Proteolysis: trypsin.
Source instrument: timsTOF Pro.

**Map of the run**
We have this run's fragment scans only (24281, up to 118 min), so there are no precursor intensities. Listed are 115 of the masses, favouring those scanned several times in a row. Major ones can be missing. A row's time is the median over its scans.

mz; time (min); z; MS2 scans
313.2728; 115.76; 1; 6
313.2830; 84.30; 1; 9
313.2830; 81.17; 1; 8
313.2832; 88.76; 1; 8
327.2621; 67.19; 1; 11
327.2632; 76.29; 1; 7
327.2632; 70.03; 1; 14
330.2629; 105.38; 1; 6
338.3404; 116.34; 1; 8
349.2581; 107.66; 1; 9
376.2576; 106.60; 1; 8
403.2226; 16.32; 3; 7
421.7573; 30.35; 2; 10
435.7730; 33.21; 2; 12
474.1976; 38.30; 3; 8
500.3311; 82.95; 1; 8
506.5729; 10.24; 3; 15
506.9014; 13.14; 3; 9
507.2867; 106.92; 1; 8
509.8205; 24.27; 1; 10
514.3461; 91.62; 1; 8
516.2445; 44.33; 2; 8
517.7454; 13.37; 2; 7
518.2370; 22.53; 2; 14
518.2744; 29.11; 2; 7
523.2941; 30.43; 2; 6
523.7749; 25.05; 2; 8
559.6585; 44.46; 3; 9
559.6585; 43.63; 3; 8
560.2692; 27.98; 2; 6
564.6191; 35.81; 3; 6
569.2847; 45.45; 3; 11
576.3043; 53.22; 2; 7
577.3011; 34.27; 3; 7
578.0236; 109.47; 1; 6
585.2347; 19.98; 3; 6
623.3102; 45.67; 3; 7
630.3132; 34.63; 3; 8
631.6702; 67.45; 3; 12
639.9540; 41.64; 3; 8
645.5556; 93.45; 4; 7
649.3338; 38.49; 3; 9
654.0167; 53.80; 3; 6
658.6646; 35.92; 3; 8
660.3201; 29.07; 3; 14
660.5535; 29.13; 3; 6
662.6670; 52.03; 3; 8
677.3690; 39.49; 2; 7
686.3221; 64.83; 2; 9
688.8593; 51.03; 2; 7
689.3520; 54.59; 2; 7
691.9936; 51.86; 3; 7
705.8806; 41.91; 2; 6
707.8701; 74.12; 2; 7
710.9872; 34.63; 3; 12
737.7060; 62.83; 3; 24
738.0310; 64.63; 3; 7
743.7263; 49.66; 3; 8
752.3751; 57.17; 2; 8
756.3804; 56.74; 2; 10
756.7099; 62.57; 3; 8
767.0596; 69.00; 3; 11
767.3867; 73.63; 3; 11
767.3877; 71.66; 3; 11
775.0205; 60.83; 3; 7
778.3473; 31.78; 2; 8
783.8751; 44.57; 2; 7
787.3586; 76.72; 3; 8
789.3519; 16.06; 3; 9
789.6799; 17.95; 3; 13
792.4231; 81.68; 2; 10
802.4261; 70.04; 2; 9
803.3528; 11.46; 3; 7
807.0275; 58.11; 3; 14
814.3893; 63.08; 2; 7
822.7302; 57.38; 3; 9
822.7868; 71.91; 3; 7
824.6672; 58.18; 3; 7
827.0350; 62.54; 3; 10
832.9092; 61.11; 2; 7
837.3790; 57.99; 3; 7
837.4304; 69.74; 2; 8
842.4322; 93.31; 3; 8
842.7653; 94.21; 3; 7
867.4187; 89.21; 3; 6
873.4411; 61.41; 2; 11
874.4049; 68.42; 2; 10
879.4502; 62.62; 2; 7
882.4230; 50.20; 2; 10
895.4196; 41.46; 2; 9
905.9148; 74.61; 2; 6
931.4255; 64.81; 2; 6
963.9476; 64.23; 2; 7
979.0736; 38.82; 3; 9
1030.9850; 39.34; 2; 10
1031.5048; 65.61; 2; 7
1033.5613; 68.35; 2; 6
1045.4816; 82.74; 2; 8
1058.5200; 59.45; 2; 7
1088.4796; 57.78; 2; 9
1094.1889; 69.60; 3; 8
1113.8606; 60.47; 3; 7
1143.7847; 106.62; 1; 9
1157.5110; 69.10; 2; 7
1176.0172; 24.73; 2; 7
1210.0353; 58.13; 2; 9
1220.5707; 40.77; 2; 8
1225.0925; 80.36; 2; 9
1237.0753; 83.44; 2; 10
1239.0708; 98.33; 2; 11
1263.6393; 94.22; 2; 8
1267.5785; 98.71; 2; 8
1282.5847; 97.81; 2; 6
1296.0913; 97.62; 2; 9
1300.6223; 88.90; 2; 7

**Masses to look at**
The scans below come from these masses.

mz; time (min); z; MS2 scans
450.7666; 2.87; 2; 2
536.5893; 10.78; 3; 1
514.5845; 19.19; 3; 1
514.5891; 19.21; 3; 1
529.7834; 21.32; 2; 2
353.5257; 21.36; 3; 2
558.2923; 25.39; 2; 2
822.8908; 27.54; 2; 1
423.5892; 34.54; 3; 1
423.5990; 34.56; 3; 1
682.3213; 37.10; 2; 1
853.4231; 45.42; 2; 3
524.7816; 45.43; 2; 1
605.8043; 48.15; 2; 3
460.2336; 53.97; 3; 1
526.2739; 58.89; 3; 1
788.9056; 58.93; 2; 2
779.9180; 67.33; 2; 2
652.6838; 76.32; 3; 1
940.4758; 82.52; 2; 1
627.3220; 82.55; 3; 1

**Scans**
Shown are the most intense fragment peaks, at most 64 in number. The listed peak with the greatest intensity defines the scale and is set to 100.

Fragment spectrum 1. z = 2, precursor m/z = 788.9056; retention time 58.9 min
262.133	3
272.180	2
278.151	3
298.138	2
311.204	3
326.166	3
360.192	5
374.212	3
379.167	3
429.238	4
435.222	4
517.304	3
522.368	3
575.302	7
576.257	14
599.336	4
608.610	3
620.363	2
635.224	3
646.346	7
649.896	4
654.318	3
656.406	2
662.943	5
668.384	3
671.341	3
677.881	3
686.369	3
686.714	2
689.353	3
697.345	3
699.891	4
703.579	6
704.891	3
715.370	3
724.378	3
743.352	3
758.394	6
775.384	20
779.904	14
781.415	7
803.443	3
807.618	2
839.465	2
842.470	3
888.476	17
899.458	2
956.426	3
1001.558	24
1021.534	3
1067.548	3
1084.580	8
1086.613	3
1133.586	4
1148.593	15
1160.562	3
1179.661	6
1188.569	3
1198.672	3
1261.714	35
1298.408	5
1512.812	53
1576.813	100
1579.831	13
Likeliest peptide: DTVLM[+15.9949]LIEEQNKK
Probability: 99%
Competing matches: none in contention
Peaks accounted for: b3-18 at 298.138; internal-VLM[+15.9949] at 360.192; internal-LM[+15.9949]L at 374.212; b4 at 429.238; y4 at 517.304; y5 at 646.346; b6-18 at 671.341; b6 at 689.353; y6 at 775.384; precursor-18(2+) at 779.904; y7 at 888.476; y8 at 1001.558; y9 at 1148.593; b10 at 1188.569; precursor at 1576.813

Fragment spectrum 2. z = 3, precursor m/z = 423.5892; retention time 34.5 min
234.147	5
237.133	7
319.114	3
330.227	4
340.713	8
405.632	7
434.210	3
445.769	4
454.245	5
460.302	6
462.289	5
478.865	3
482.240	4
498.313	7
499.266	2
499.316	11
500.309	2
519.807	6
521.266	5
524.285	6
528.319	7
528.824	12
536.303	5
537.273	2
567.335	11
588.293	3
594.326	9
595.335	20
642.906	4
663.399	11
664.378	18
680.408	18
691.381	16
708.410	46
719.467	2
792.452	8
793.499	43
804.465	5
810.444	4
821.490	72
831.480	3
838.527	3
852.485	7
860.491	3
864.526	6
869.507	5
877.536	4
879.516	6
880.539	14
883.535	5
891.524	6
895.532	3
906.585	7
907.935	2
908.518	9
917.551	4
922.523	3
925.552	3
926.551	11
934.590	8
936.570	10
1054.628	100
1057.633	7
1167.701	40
Likeliest peptide: TLGGPRGGLILSK
Probability: 70%
Competing matches: something unlisted, 30%
Peaks accounted for: y2 at 234.147; y9-17(2+) at 462.289; y10(2+) at 499.316; b9-17 at 792.452; y11 at 1054.628; y12 at 1167.701

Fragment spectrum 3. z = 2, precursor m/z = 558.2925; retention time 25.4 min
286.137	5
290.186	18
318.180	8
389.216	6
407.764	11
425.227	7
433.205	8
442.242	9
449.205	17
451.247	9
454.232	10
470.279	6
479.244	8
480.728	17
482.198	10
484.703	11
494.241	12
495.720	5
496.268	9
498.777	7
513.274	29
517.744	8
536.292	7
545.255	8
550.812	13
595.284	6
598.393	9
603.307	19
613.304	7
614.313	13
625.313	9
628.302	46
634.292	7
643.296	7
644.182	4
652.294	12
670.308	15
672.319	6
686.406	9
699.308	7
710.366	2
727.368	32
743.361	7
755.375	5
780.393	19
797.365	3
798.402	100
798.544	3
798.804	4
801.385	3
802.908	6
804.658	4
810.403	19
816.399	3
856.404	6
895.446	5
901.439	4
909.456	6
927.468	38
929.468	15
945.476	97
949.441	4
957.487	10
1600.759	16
Likeliest peptide: [+57.0215]-IFAVDAHTGK
Probability: 80%
Competing matches: something unlisted, 20%
Peaks accounted for: internal-AVD at 286.137; a2 at 290.186; b2 at 318.180; b3 at 389.216; internal-FAVD at 433.205; y4 at 442.242; b4-18 at 470.279; y5 at 513.274; b5 at 603.307; y6 at 628.302; y7 at 727.368; y8-18 at 780.393; y8 at 798.402; y9-18 at 927.468; y9 at 945.476

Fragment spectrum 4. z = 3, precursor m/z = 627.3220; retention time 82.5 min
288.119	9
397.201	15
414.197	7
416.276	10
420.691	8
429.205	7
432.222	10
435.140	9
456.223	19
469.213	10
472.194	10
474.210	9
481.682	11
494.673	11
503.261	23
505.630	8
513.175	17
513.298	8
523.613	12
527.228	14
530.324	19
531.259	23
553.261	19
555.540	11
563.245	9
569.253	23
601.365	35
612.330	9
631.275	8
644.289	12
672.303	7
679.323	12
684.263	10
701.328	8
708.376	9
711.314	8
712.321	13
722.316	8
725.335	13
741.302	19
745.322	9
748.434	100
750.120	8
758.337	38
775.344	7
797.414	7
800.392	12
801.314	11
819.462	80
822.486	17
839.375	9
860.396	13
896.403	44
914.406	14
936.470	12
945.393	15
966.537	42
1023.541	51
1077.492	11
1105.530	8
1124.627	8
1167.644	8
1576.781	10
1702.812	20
Likeliest peptide: NATADIGDVGFAFANVAVK
Probability: 90%
Competing matches: none in contention
Peaks accounted for: internal-TAD at 288.119; internal-FANV at 432.222; y5-17 at 513.298; y5 at 530.324; b6-17 at 569.253; y6 at 601.365; b8-17 at 741.302; y7 at 748.434; b8 at 758.337; y16(2+) at 797.414; y8 at 819.462; b9-18 at 839.375; b10-18 at 896.403; b10 at 914.406; y9 at 966.537; y16-17 at 1576.781

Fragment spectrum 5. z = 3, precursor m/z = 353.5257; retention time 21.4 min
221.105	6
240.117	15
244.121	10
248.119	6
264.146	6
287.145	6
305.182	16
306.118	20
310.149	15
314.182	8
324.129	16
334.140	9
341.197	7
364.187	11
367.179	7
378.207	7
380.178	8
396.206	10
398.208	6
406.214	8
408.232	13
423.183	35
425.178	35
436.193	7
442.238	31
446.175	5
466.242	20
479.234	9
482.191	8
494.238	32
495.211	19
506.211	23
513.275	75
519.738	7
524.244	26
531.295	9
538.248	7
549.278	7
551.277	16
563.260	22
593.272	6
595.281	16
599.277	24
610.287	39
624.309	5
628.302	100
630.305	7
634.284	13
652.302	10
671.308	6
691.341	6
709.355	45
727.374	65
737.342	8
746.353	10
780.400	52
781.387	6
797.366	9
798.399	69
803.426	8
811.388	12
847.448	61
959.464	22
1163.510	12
Likeliest peptide: IFAVDAHTGK
Probability: 99%
Competing matches: none in contention
Peaks accounted for: y3 at 305.182; internal-AHT at 310.149; b3-18 at 314.182; internal-DAH at 324.129; y7(2+) at 364.187; internal-DAHT at 425.178; y4 at 442.238; y5 at 513.275; y6-18 at 610.287; y6 at 628.302; y7-18 at 709.355; y7 at 727.374; y8-18 at 780.400; y8-17 at 781.387; y8 at 798.399

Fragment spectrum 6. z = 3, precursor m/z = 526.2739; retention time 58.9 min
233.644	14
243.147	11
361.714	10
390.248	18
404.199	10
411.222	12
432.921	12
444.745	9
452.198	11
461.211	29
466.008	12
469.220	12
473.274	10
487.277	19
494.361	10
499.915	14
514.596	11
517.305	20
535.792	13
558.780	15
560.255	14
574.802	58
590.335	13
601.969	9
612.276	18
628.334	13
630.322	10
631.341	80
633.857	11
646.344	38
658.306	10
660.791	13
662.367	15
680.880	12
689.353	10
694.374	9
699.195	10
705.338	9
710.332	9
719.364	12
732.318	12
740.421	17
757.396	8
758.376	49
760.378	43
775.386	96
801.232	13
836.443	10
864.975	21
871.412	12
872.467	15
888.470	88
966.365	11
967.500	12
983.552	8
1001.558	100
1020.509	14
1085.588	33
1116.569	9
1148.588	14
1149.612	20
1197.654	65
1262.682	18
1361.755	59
The same neutral mass as scan 1, at another charge and at about the same time. The peaks in common include that scan's b6, y4, y5, y6, y7, y8 and y9.
Likeliest peptide: DTVLM[+15.9949]LIEEQNKK
Probability: 99%
Competing matches: none in contention
Peaks accounted for: b4-18 at 411.222; y7(2+) at 444.745; internal-VLM[+15.9949]L at 473.274; y4 at 517.305; y9(2+) at 574.802; y5-18 at 628.334; y10(2+) at 631.341; y5 at 646.344; y11(2+) at 680.880; b6 at 689.353; y6-18 at 757.396; y6-17 at 758.376; y6 at 775.386; y7 at 888.470; y8-18 at 983.552; y8 at 1001.558; y9 at 1148.588

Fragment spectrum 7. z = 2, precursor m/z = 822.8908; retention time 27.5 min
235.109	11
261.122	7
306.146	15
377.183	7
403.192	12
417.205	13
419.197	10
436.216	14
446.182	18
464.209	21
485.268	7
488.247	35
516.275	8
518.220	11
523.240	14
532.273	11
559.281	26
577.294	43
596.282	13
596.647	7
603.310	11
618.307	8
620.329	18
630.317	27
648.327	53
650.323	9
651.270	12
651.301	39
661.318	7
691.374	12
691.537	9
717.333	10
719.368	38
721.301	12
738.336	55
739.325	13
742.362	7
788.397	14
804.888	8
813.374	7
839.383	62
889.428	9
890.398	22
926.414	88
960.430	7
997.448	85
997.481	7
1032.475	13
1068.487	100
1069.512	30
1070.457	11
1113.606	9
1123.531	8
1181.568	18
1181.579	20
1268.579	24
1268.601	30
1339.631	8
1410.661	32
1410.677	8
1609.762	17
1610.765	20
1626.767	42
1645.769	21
Likeliest peptide: AYAASLAASTSGASSSSR
Probability: 99%
Competing matches: none in contention
Peaks accounted for: b2 at 235.109; b3 at 306.146; b4 at 377.183; y4 at 436.216; b5 at 464.209; y5 at 523.240; b6-18 at 559.281; b6 at 577.294; b7-18 at 630.317; b7 at 648.327; y7 at 651.301; y15-18(2+) at 661.318; a8 at 691.374; b8 at 719.368; y8-17 at 721.301; y8 at 738.336; b9-18 at 788.397; y9 at 839.383; b10-18 at 889.428; y10 at 926.414; y11 at 997.448; y12 at 1068.487; y13 at 1181.579; y14 at 1268.601; y15 at 1339.631; y16 at 1410.677

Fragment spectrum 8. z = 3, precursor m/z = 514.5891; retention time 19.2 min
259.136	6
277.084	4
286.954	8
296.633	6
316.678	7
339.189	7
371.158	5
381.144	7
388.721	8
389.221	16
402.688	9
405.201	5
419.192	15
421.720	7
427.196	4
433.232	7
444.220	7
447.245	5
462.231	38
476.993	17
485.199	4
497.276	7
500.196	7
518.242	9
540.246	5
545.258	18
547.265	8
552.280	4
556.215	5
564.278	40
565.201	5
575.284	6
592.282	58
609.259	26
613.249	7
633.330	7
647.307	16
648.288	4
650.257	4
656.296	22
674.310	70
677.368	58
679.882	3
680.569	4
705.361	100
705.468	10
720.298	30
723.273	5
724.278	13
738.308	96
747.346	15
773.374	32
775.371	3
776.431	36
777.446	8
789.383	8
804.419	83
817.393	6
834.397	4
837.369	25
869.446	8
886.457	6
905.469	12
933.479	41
Likeliest peptide: GGRTGYLVEM[+15.9949]GETR
Probability: 90%
Competing matches: none in contention
Peaks accounted for: y2-17 at 259.136; y7(2+) at 419.192; y4-18 at 444.220; y4 at 462.231; b6 at 592.282; y5 at 609.259; y6-64 at 674.310; a7 at 677.368; b7 at 705.361; y6-18 at 720.298; y6 at 738.308; y7-64 at 773.374; y7 at 837.369; y8-64 at 886.457; b9 at 933.479

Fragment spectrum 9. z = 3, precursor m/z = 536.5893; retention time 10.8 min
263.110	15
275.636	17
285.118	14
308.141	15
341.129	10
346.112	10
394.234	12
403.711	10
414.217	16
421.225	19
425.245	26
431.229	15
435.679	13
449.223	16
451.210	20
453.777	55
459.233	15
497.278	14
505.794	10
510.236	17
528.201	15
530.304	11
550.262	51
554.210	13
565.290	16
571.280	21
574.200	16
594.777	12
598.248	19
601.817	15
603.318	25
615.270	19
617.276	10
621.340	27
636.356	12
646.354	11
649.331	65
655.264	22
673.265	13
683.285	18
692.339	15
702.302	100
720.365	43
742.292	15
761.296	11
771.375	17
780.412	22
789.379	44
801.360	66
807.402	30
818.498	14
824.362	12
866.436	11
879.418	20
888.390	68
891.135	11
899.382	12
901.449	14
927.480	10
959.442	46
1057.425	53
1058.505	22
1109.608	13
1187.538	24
Likeliest peptide: SHPVEVASVSSDHEK
Probability: 99%
Competing matches: none in contention
Peaks accounted for: b5(2+) at 275.636; y5(2+) at 308.141; b4 at 421.225; y4-18 at 510.236; b5 at 550.262; y5-17 at 598.248; y5 at 615.270; b6 at 649.331; y13(2+) at 692.339; y6 at 702.302; b7 at 720.365; b8-18 at 789.379; y7 at 801.360; b8 at 807.402; y8 at 888.390; y9 at 959.442; y10 at 1058.505; y11 at 1187.538

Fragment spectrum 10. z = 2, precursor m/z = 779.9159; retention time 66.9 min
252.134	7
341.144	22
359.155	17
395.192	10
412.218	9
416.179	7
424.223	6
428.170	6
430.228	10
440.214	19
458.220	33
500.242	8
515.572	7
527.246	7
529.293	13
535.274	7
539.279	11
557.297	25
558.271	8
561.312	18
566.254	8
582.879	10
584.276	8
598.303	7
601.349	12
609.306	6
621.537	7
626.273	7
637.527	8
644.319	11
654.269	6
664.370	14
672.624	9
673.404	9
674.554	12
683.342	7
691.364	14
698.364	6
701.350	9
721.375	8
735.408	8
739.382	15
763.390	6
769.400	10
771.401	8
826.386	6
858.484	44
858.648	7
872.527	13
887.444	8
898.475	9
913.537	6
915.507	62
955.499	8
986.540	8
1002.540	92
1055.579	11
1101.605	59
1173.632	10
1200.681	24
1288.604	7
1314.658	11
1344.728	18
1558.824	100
Likeliest peptide: VDGSVVSGPSLSDLVK
Probability: 90%
Competing matches: none in contention
Peaks accounted for: b4-18 at 341.144; b4 at 359.155; a5 at 430.228; b5-18 at 440.214; b5 at 458.220; a6 at 529.293; b6-18 at 539.279; b6 at 557.297; y5 at 561.312; b7 at 644.319; b8-18 at 683.342; b8 at 701.350; y15-18(2+) at 721.375; precursor-17(2+) at 771.401; y8 at 858.484; y9-17 at 898.475; y9 at 915.507; y10 at 1002.540; y11 at 1101.605; y12 at 1200.681; y14 at 1344.728; precursor at 1558.824

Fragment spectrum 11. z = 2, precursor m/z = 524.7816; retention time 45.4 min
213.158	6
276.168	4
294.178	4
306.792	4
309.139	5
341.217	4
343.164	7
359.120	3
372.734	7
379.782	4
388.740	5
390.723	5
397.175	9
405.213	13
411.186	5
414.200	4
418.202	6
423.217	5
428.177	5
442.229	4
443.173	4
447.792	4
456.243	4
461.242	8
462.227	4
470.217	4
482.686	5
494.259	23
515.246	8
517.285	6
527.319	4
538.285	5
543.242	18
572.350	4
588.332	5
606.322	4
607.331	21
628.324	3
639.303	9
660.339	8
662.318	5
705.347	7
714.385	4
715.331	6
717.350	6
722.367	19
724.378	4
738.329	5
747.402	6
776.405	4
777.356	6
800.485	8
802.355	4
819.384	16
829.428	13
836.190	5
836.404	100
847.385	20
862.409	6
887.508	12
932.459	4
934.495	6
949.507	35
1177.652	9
Likeliest peptide: VINDLAEFK
Probability: 99%
Competing matches: none in contention
Peaks accounted for: b2 at 213.158; y2-18 at 276.168; y2 at 294.178; y3-18 at 405.213; y3 at 423.217; b4 at 442.229; internal-INDL at 456.243; y4 at 494.259; b5-17 at 538.285; y5 at 607.331; y6-17 at 705.347; y6 at 722.367; y7-17 at 819.384; y7 at 836.404; y8-17 at 932.459; y8 at 949.507

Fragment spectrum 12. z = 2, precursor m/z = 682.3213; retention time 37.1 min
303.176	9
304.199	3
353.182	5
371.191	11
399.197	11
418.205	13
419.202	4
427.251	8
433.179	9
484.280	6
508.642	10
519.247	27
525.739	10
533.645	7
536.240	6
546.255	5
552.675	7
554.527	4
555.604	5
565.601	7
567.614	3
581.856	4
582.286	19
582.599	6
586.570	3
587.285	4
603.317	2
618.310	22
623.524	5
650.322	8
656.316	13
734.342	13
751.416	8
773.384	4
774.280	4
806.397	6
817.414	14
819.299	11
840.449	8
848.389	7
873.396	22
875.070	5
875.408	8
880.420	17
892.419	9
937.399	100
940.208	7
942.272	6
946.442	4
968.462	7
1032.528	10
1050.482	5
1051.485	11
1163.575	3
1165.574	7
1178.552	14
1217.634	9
Likeliest peptide: EALIGM[+15.9949]DVTDQR
Probability: 99%
Competing matches: none in contention
Peaks accounted for: y2 at 303.176; y3 at 418.205; b4 at 427.251; b5 at 484.280; y4 at 519.247; y9(2+) at 525.739; y10(2+) at 582.286; y5 at 618.310; precursor-64(2+) at 650.322; y8-64 at 873.396; y8 at 937.399; b9 at 946.442; y9 at 1050.482; y10 at 1163.575

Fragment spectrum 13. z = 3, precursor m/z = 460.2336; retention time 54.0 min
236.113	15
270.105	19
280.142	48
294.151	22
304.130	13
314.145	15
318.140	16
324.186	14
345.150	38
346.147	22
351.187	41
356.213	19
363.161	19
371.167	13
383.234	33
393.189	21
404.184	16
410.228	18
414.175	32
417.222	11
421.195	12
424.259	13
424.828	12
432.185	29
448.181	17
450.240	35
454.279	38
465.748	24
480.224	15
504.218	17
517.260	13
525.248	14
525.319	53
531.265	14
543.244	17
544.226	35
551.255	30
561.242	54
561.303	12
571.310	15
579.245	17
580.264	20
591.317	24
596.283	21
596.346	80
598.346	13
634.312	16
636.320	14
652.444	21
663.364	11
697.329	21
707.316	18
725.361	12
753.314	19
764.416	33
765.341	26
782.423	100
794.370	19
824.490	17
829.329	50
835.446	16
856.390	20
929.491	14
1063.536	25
Likeliest peptide: QSFSFWAAAHVK
Probability: 99%
Competing matches: none in contention
Peaks accounted for: b3-18 at 345.150; b3 at 363.161; y3 at 383.234; b4-18 at 432.185; y4 at 454.279; y5 at 525.319; b5-18 at 579.245; y6 at 596.346; b6-18 at 765.341; y7 at 782.423; y8 at 929.491

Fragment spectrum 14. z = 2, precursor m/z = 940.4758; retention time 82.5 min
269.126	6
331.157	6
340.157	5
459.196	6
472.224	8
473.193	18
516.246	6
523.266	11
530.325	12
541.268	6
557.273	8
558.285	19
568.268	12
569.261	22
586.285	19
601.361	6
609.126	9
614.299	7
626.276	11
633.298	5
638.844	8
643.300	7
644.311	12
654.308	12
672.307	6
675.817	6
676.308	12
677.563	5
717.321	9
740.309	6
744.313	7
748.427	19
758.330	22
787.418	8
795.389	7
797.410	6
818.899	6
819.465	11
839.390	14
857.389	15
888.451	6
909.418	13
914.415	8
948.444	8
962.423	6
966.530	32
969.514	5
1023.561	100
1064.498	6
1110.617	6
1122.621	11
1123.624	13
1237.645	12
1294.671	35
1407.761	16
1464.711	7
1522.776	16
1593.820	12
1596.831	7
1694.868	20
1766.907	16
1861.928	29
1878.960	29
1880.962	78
Same neutral mass as scan 4, in a different charge state and at about the same time. Shared peaks include that scan's b8, b10, y5, y6, y7, y8, y9 and y16(2+).
Likeliest peptide: NATADIGDVGFAFANVAVK
Probability: 99%
Competing matches: none in contention
Peaks accounted for: b3-18 at 269.126; b4-18 at 340.157; b5 at 473.193; y5 at 530.325; a6 at 558.285; b6-18 at 568.268; b6-17 at 569.261; b6 at 586.285; y6 at 601.361; b7-17 at 626.276; b7 at 643.300; b8-18 at 740.309; y7 at 748.427; b8 at 758.330; y16(2+) at 797.410; y8 at 819.465; b9-18 at 839.390; b9 at 857.389; b10 at 914.415; y9 at 966.530; y10 at 1023.561; y11 at 1122.621; y11 isotope at 1123.624; y12 at 1237.645; y13 at 1294.671; y14 at 1407.761; y15 at 1522.776; y16 at 1593.820; y17 at 1694.868

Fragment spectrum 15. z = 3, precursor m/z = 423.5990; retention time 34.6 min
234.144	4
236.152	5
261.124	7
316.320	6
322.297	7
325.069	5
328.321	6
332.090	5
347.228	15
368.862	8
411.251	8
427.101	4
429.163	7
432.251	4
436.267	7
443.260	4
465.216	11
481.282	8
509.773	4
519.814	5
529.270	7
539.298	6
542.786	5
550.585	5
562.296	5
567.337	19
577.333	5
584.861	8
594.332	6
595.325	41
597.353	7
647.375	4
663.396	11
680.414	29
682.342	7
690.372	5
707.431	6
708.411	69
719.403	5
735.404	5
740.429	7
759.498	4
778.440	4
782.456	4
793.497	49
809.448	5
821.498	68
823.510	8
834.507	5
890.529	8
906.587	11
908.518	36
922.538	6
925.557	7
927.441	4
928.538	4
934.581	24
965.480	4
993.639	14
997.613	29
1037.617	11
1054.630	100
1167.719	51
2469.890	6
Likeliest peptide: TLGGPRGGLILSK
Probability: 90%
Competing matches: none in contention
Peaks accounted for: y2 at 234.144; y3 at 347.228; b10 at 922.538; y10 at 997.613; y11-17 at 1037.617; y11 at 1054.630; y12 at 1167.719

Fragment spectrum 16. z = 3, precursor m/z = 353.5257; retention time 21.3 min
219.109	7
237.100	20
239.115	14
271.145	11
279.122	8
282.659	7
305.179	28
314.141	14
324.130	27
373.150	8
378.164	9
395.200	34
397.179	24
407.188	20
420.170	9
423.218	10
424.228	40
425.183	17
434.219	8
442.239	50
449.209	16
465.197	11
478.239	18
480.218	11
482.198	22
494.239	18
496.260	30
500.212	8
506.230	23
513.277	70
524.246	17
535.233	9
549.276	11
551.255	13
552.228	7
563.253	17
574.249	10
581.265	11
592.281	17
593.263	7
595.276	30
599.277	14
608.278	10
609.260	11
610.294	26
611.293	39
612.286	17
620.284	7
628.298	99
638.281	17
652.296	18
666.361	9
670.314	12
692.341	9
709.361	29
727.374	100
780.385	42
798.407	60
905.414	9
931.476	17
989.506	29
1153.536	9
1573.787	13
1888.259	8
Same precursor as scan 5 and at about the same time. Recurring here: scan 5's y3, y4, y5, y6, y7 and y8.
Likeliest peptide: IFAVDAHTGK
Probability: 99%
Competing matches: none in contention
Peaks accounted for: internal-HT at 239.115; y3 at 305.179; internal-DAH at 324.130; y4-18 at 424.228; y4 at 442.239; y5-17 at 496.260; y5 at 513.277; y6-18 at 610.294; y6 at 628.298; y7-18 at 709.361; y7 at 727.374; y8-18 at 780.385; y8 at 798.407

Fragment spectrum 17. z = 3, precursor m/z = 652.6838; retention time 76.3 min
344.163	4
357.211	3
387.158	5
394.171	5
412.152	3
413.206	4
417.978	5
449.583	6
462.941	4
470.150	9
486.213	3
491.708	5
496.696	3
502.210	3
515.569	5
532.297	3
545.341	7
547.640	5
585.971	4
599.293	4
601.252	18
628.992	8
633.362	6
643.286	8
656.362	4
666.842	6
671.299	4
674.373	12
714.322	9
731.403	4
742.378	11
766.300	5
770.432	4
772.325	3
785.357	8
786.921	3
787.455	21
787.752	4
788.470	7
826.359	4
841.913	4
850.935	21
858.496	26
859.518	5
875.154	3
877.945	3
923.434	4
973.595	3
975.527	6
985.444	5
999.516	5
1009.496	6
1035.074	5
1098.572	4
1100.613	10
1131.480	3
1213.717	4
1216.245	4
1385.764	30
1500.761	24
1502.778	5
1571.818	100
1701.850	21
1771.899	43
Likeliest peptide: ALAEAN[+0.9840]GDIELAIEELRK
Probability: 98%
Competing matches: none in contention
Peaks accounted for: y4 at 545.341; y5-18 at 656.362; y5 at 674.373; y13-17(2+) at 742.378; y6-17 at 770.432; y6 at 787.455; y15-18(2+) at 841.913; y15(2+) at 850.935; y7 at 858.496; y16-17(2+) at 877.945; b10 at 985.444; y9 at 1100.613; y10 at 1213.717; y12 at 1385.764; y13 at 1500.761; y14 at 1571.818; y16 at 1771.899

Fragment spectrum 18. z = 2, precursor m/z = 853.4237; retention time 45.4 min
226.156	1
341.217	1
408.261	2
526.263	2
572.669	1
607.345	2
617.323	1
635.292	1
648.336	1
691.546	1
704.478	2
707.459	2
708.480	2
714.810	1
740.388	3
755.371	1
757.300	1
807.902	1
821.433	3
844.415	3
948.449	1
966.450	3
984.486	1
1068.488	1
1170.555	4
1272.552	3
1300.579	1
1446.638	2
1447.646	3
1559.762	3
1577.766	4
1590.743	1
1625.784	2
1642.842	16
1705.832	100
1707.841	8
Likeliest peptide: KPGQDLTPM[+15.9949]DAEFLK
Probability: 99%
Competing matches: none in contention
Peaks accounted for: b2 at 226.156; b5 at 526.263; y5 at 607.345; b7 at 740.388; precursor-64(2+) at 821.433; precursor-18(2+) at 844.415; y8-18 at 948.449; y8 at 966.450; b9 at 984.486; b11 at 1170.555; b13 at 1446.638; b13 isotope at 1447.646; b14 at 1559.762; y14 at 1577.766

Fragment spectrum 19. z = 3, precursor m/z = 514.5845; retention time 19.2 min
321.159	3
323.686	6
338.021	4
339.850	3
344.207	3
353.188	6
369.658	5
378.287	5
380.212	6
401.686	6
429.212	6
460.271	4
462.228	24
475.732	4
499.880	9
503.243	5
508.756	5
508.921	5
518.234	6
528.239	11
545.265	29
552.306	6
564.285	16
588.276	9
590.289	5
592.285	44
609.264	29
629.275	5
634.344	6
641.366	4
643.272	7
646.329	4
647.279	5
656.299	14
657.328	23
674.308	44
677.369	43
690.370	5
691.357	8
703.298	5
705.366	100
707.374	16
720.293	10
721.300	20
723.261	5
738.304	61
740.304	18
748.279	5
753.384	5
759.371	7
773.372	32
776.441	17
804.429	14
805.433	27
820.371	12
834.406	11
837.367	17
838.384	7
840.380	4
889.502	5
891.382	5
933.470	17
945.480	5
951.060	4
The same precursor as scan 8 and at about the same time. The peaks in common include scan 8's b6, b7, b9, y4, y5, y6 and y7.
Likeliest peptide: GGRTGYLVEM[+15.9949]GETR
Probability: 90%
Competing matches: none in contention
Peaks accounted for: b7(2+) at 353.188; y6(2+) at 369.658; b5 at 429.212; y4 at 462.228; y8(2+) at 475.732; y5-64 at 545.265; a6 at 564.285; b6 at 592.285; y5 at 609.264; y6-64 at 674.308; a7 at 677.369; b7 at 705.366; y6-18 at 720.293; y6 at 738.304; y7-64 at 773.372; a8 at 776.441; b8 at 804.429; y7 at 837.367; b9 at 933.470

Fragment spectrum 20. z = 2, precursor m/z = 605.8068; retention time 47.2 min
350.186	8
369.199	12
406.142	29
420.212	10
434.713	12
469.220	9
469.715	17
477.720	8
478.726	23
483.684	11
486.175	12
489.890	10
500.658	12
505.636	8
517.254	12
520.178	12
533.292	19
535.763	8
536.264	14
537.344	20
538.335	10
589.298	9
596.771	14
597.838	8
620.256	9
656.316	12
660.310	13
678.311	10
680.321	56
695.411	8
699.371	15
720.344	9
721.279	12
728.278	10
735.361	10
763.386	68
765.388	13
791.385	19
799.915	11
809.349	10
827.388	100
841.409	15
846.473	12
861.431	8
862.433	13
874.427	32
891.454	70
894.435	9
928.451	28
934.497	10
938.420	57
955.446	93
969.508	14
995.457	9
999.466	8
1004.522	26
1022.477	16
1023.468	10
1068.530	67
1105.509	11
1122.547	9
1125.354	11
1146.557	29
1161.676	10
Likeliest peptide: AAIQFM[+15.9949]LDSAK
Probability: 99%
Competing matches: none in contention
Peaks accounted for: y8-18(2+) at 469.220; y8-17(2+) at 469.715; y5 at 533.292; b6-18 at 660.310; y6 at 680.321; y7-64 at 763.386; y7 at 827.388; y8-64 at 891.454; y8-17 at 938.420; y8 at 955.446; y9 at 1068.530; y10-17 at 1122.547

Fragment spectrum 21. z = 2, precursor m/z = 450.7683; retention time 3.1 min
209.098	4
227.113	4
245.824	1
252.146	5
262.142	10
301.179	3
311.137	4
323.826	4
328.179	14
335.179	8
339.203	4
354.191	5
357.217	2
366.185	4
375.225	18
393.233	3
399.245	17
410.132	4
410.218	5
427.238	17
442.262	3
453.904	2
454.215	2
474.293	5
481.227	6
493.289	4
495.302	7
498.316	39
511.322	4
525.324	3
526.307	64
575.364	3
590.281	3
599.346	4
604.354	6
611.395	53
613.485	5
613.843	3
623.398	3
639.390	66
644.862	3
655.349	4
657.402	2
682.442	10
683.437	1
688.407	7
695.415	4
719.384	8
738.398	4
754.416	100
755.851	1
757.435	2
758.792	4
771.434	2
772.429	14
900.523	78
Likeliest peptide: GRNVVLDK
Probability: 98%
Competing matches: none in contention
Peaks accounted for: y2 at 262.142; b3 at 328.179; y3-18 at 357.217; y3 at 375.225; a4 at 399.245; b4-17 at 410.218; b4 at 427.238; precursor-17(2+) at 442.262; y4 at 474.293; a5 at 498.316; b5 at 526.307; a6 at 611.395; b6 at 639.390; b7 at 754.416; precursor at 900.523

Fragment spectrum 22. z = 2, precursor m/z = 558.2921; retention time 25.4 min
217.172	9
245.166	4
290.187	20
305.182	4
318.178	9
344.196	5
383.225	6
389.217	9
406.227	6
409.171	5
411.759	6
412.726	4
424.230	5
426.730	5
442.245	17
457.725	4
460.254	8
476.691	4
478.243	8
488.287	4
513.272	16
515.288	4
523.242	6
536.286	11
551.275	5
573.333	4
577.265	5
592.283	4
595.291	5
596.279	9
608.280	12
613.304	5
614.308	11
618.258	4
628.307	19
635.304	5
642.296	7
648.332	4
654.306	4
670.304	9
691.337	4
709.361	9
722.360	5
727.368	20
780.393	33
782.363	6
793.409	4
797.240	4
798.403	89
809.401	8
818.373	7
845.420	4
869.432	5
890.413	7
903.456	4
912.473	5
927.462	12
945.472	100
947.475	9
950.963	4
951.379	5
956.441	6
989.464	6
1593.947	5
Relative to scan 5, this peptide measures about 57.01 Da heavier. Recurring here: scan 5's y3, y4, y5, y6, y7 and y8.
Likeliest peptide: [+57.0215]-IFAVDAHTGK
Probability: 85%
Competing matches: something unlisted, 15%
Peaks accounted for: a2 at 290.187; y3 at 305.182; b2 at 318.178; b3 at 389.217; y4-18 at 424.230; y4 at 442.245; b4 at 488.287; y5 at 513.272; y6 at 628.307; y7-18 at 709.361; y7 at 727.368; y8-18 at 780.393; b7-18 at 793.409; y8 at 798.403; b8 at 912.473; y9-18 at 927.462; y9 at 945.472

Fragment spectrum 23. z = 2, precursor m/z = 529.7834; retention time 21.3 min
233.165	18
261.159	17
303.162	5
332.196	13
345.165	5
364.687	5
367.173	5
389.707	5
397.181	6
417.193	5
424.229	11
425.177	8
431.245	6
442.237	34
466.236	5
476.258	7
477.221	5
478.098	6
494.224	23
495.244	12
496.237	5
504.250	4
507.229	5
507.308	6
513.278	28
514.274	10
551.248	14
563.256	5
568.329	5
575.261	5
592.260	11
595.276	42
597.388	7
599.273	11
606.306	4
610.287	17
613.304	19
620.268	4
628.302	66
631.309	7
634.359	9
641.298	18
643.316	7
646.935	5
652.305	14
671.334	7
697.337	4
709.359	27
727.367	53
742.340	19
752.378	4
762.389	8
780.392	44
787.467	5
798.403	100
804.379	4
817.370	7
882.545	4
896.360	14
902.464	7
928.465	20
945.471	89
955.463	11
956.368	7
The same neutral mass as scan 5, in a different charge state and at about the same time. The peaks in common include that scan's y4, y5, y6, y7 and y8.
Likeliest peptide: IFAVDAHTGK
Probability: 99%
Competing matches: none in contention
Peaks accounted for: a2 at 233.165; b2 at 261.159; b3 at 332.196; internal-AHTG at 367.173; y4-18 at 424.229; internal-DAHT at 425.177; y4 at 442.237; y5 at 513.278; y6-18 at 610.287; y6 at 628.302; y7-18 at 709.359; y7 at 727.367; y8-18 at 780.392; y8 at 798.403; y9 at 945.471

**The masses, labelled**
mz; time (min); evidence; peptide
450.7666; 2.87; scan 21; GRNVVLDK
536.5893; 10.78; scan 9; SHPVEVASVSSDHEK
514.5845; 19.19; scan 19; GGRTGYLVEM[+15.9949]GETR
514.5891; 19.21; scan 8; GGRTGYLVEM[+15.9949]GETR
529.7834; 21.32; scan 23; IFAVDAHTGK
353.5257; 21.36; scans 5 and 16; IFAVDAHTGK
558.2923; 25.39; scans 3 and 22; [+57.0215]-IFAVDAHTGK
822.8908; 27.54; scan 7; AYAASLAASTSGASSSSR
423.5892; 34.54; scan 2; TLGGPRGGLILSK (uncertain)
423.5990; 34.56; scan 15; TLGGPRGGLILSK
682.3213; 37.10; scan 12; EALIGM[+15.9949]DVTDQR
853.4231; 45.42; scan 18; KPGQDLTPM[+15.9949]DAEFLK
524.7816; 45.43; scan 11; VINDLAEFK
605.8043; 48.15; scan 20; AAIQFM[+15.9949]LDSAK
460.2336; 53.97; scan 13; QSFSFWAAAHVK
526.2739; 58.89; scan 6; DTVLM[+15.9949]LIEEQNKK
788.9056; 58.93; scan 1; DTVLM[+15.9949]LIEEQNKK
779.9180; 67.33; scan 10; VDGSVVSGPSLSDLVK
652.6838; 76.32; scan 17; ALAEAN[+0.9840]GDIELAIEELRK
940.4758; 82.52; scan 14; NATADIGDVGFAFANVAVK
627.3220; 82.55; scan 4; NATADIGDVGFAFANVAVK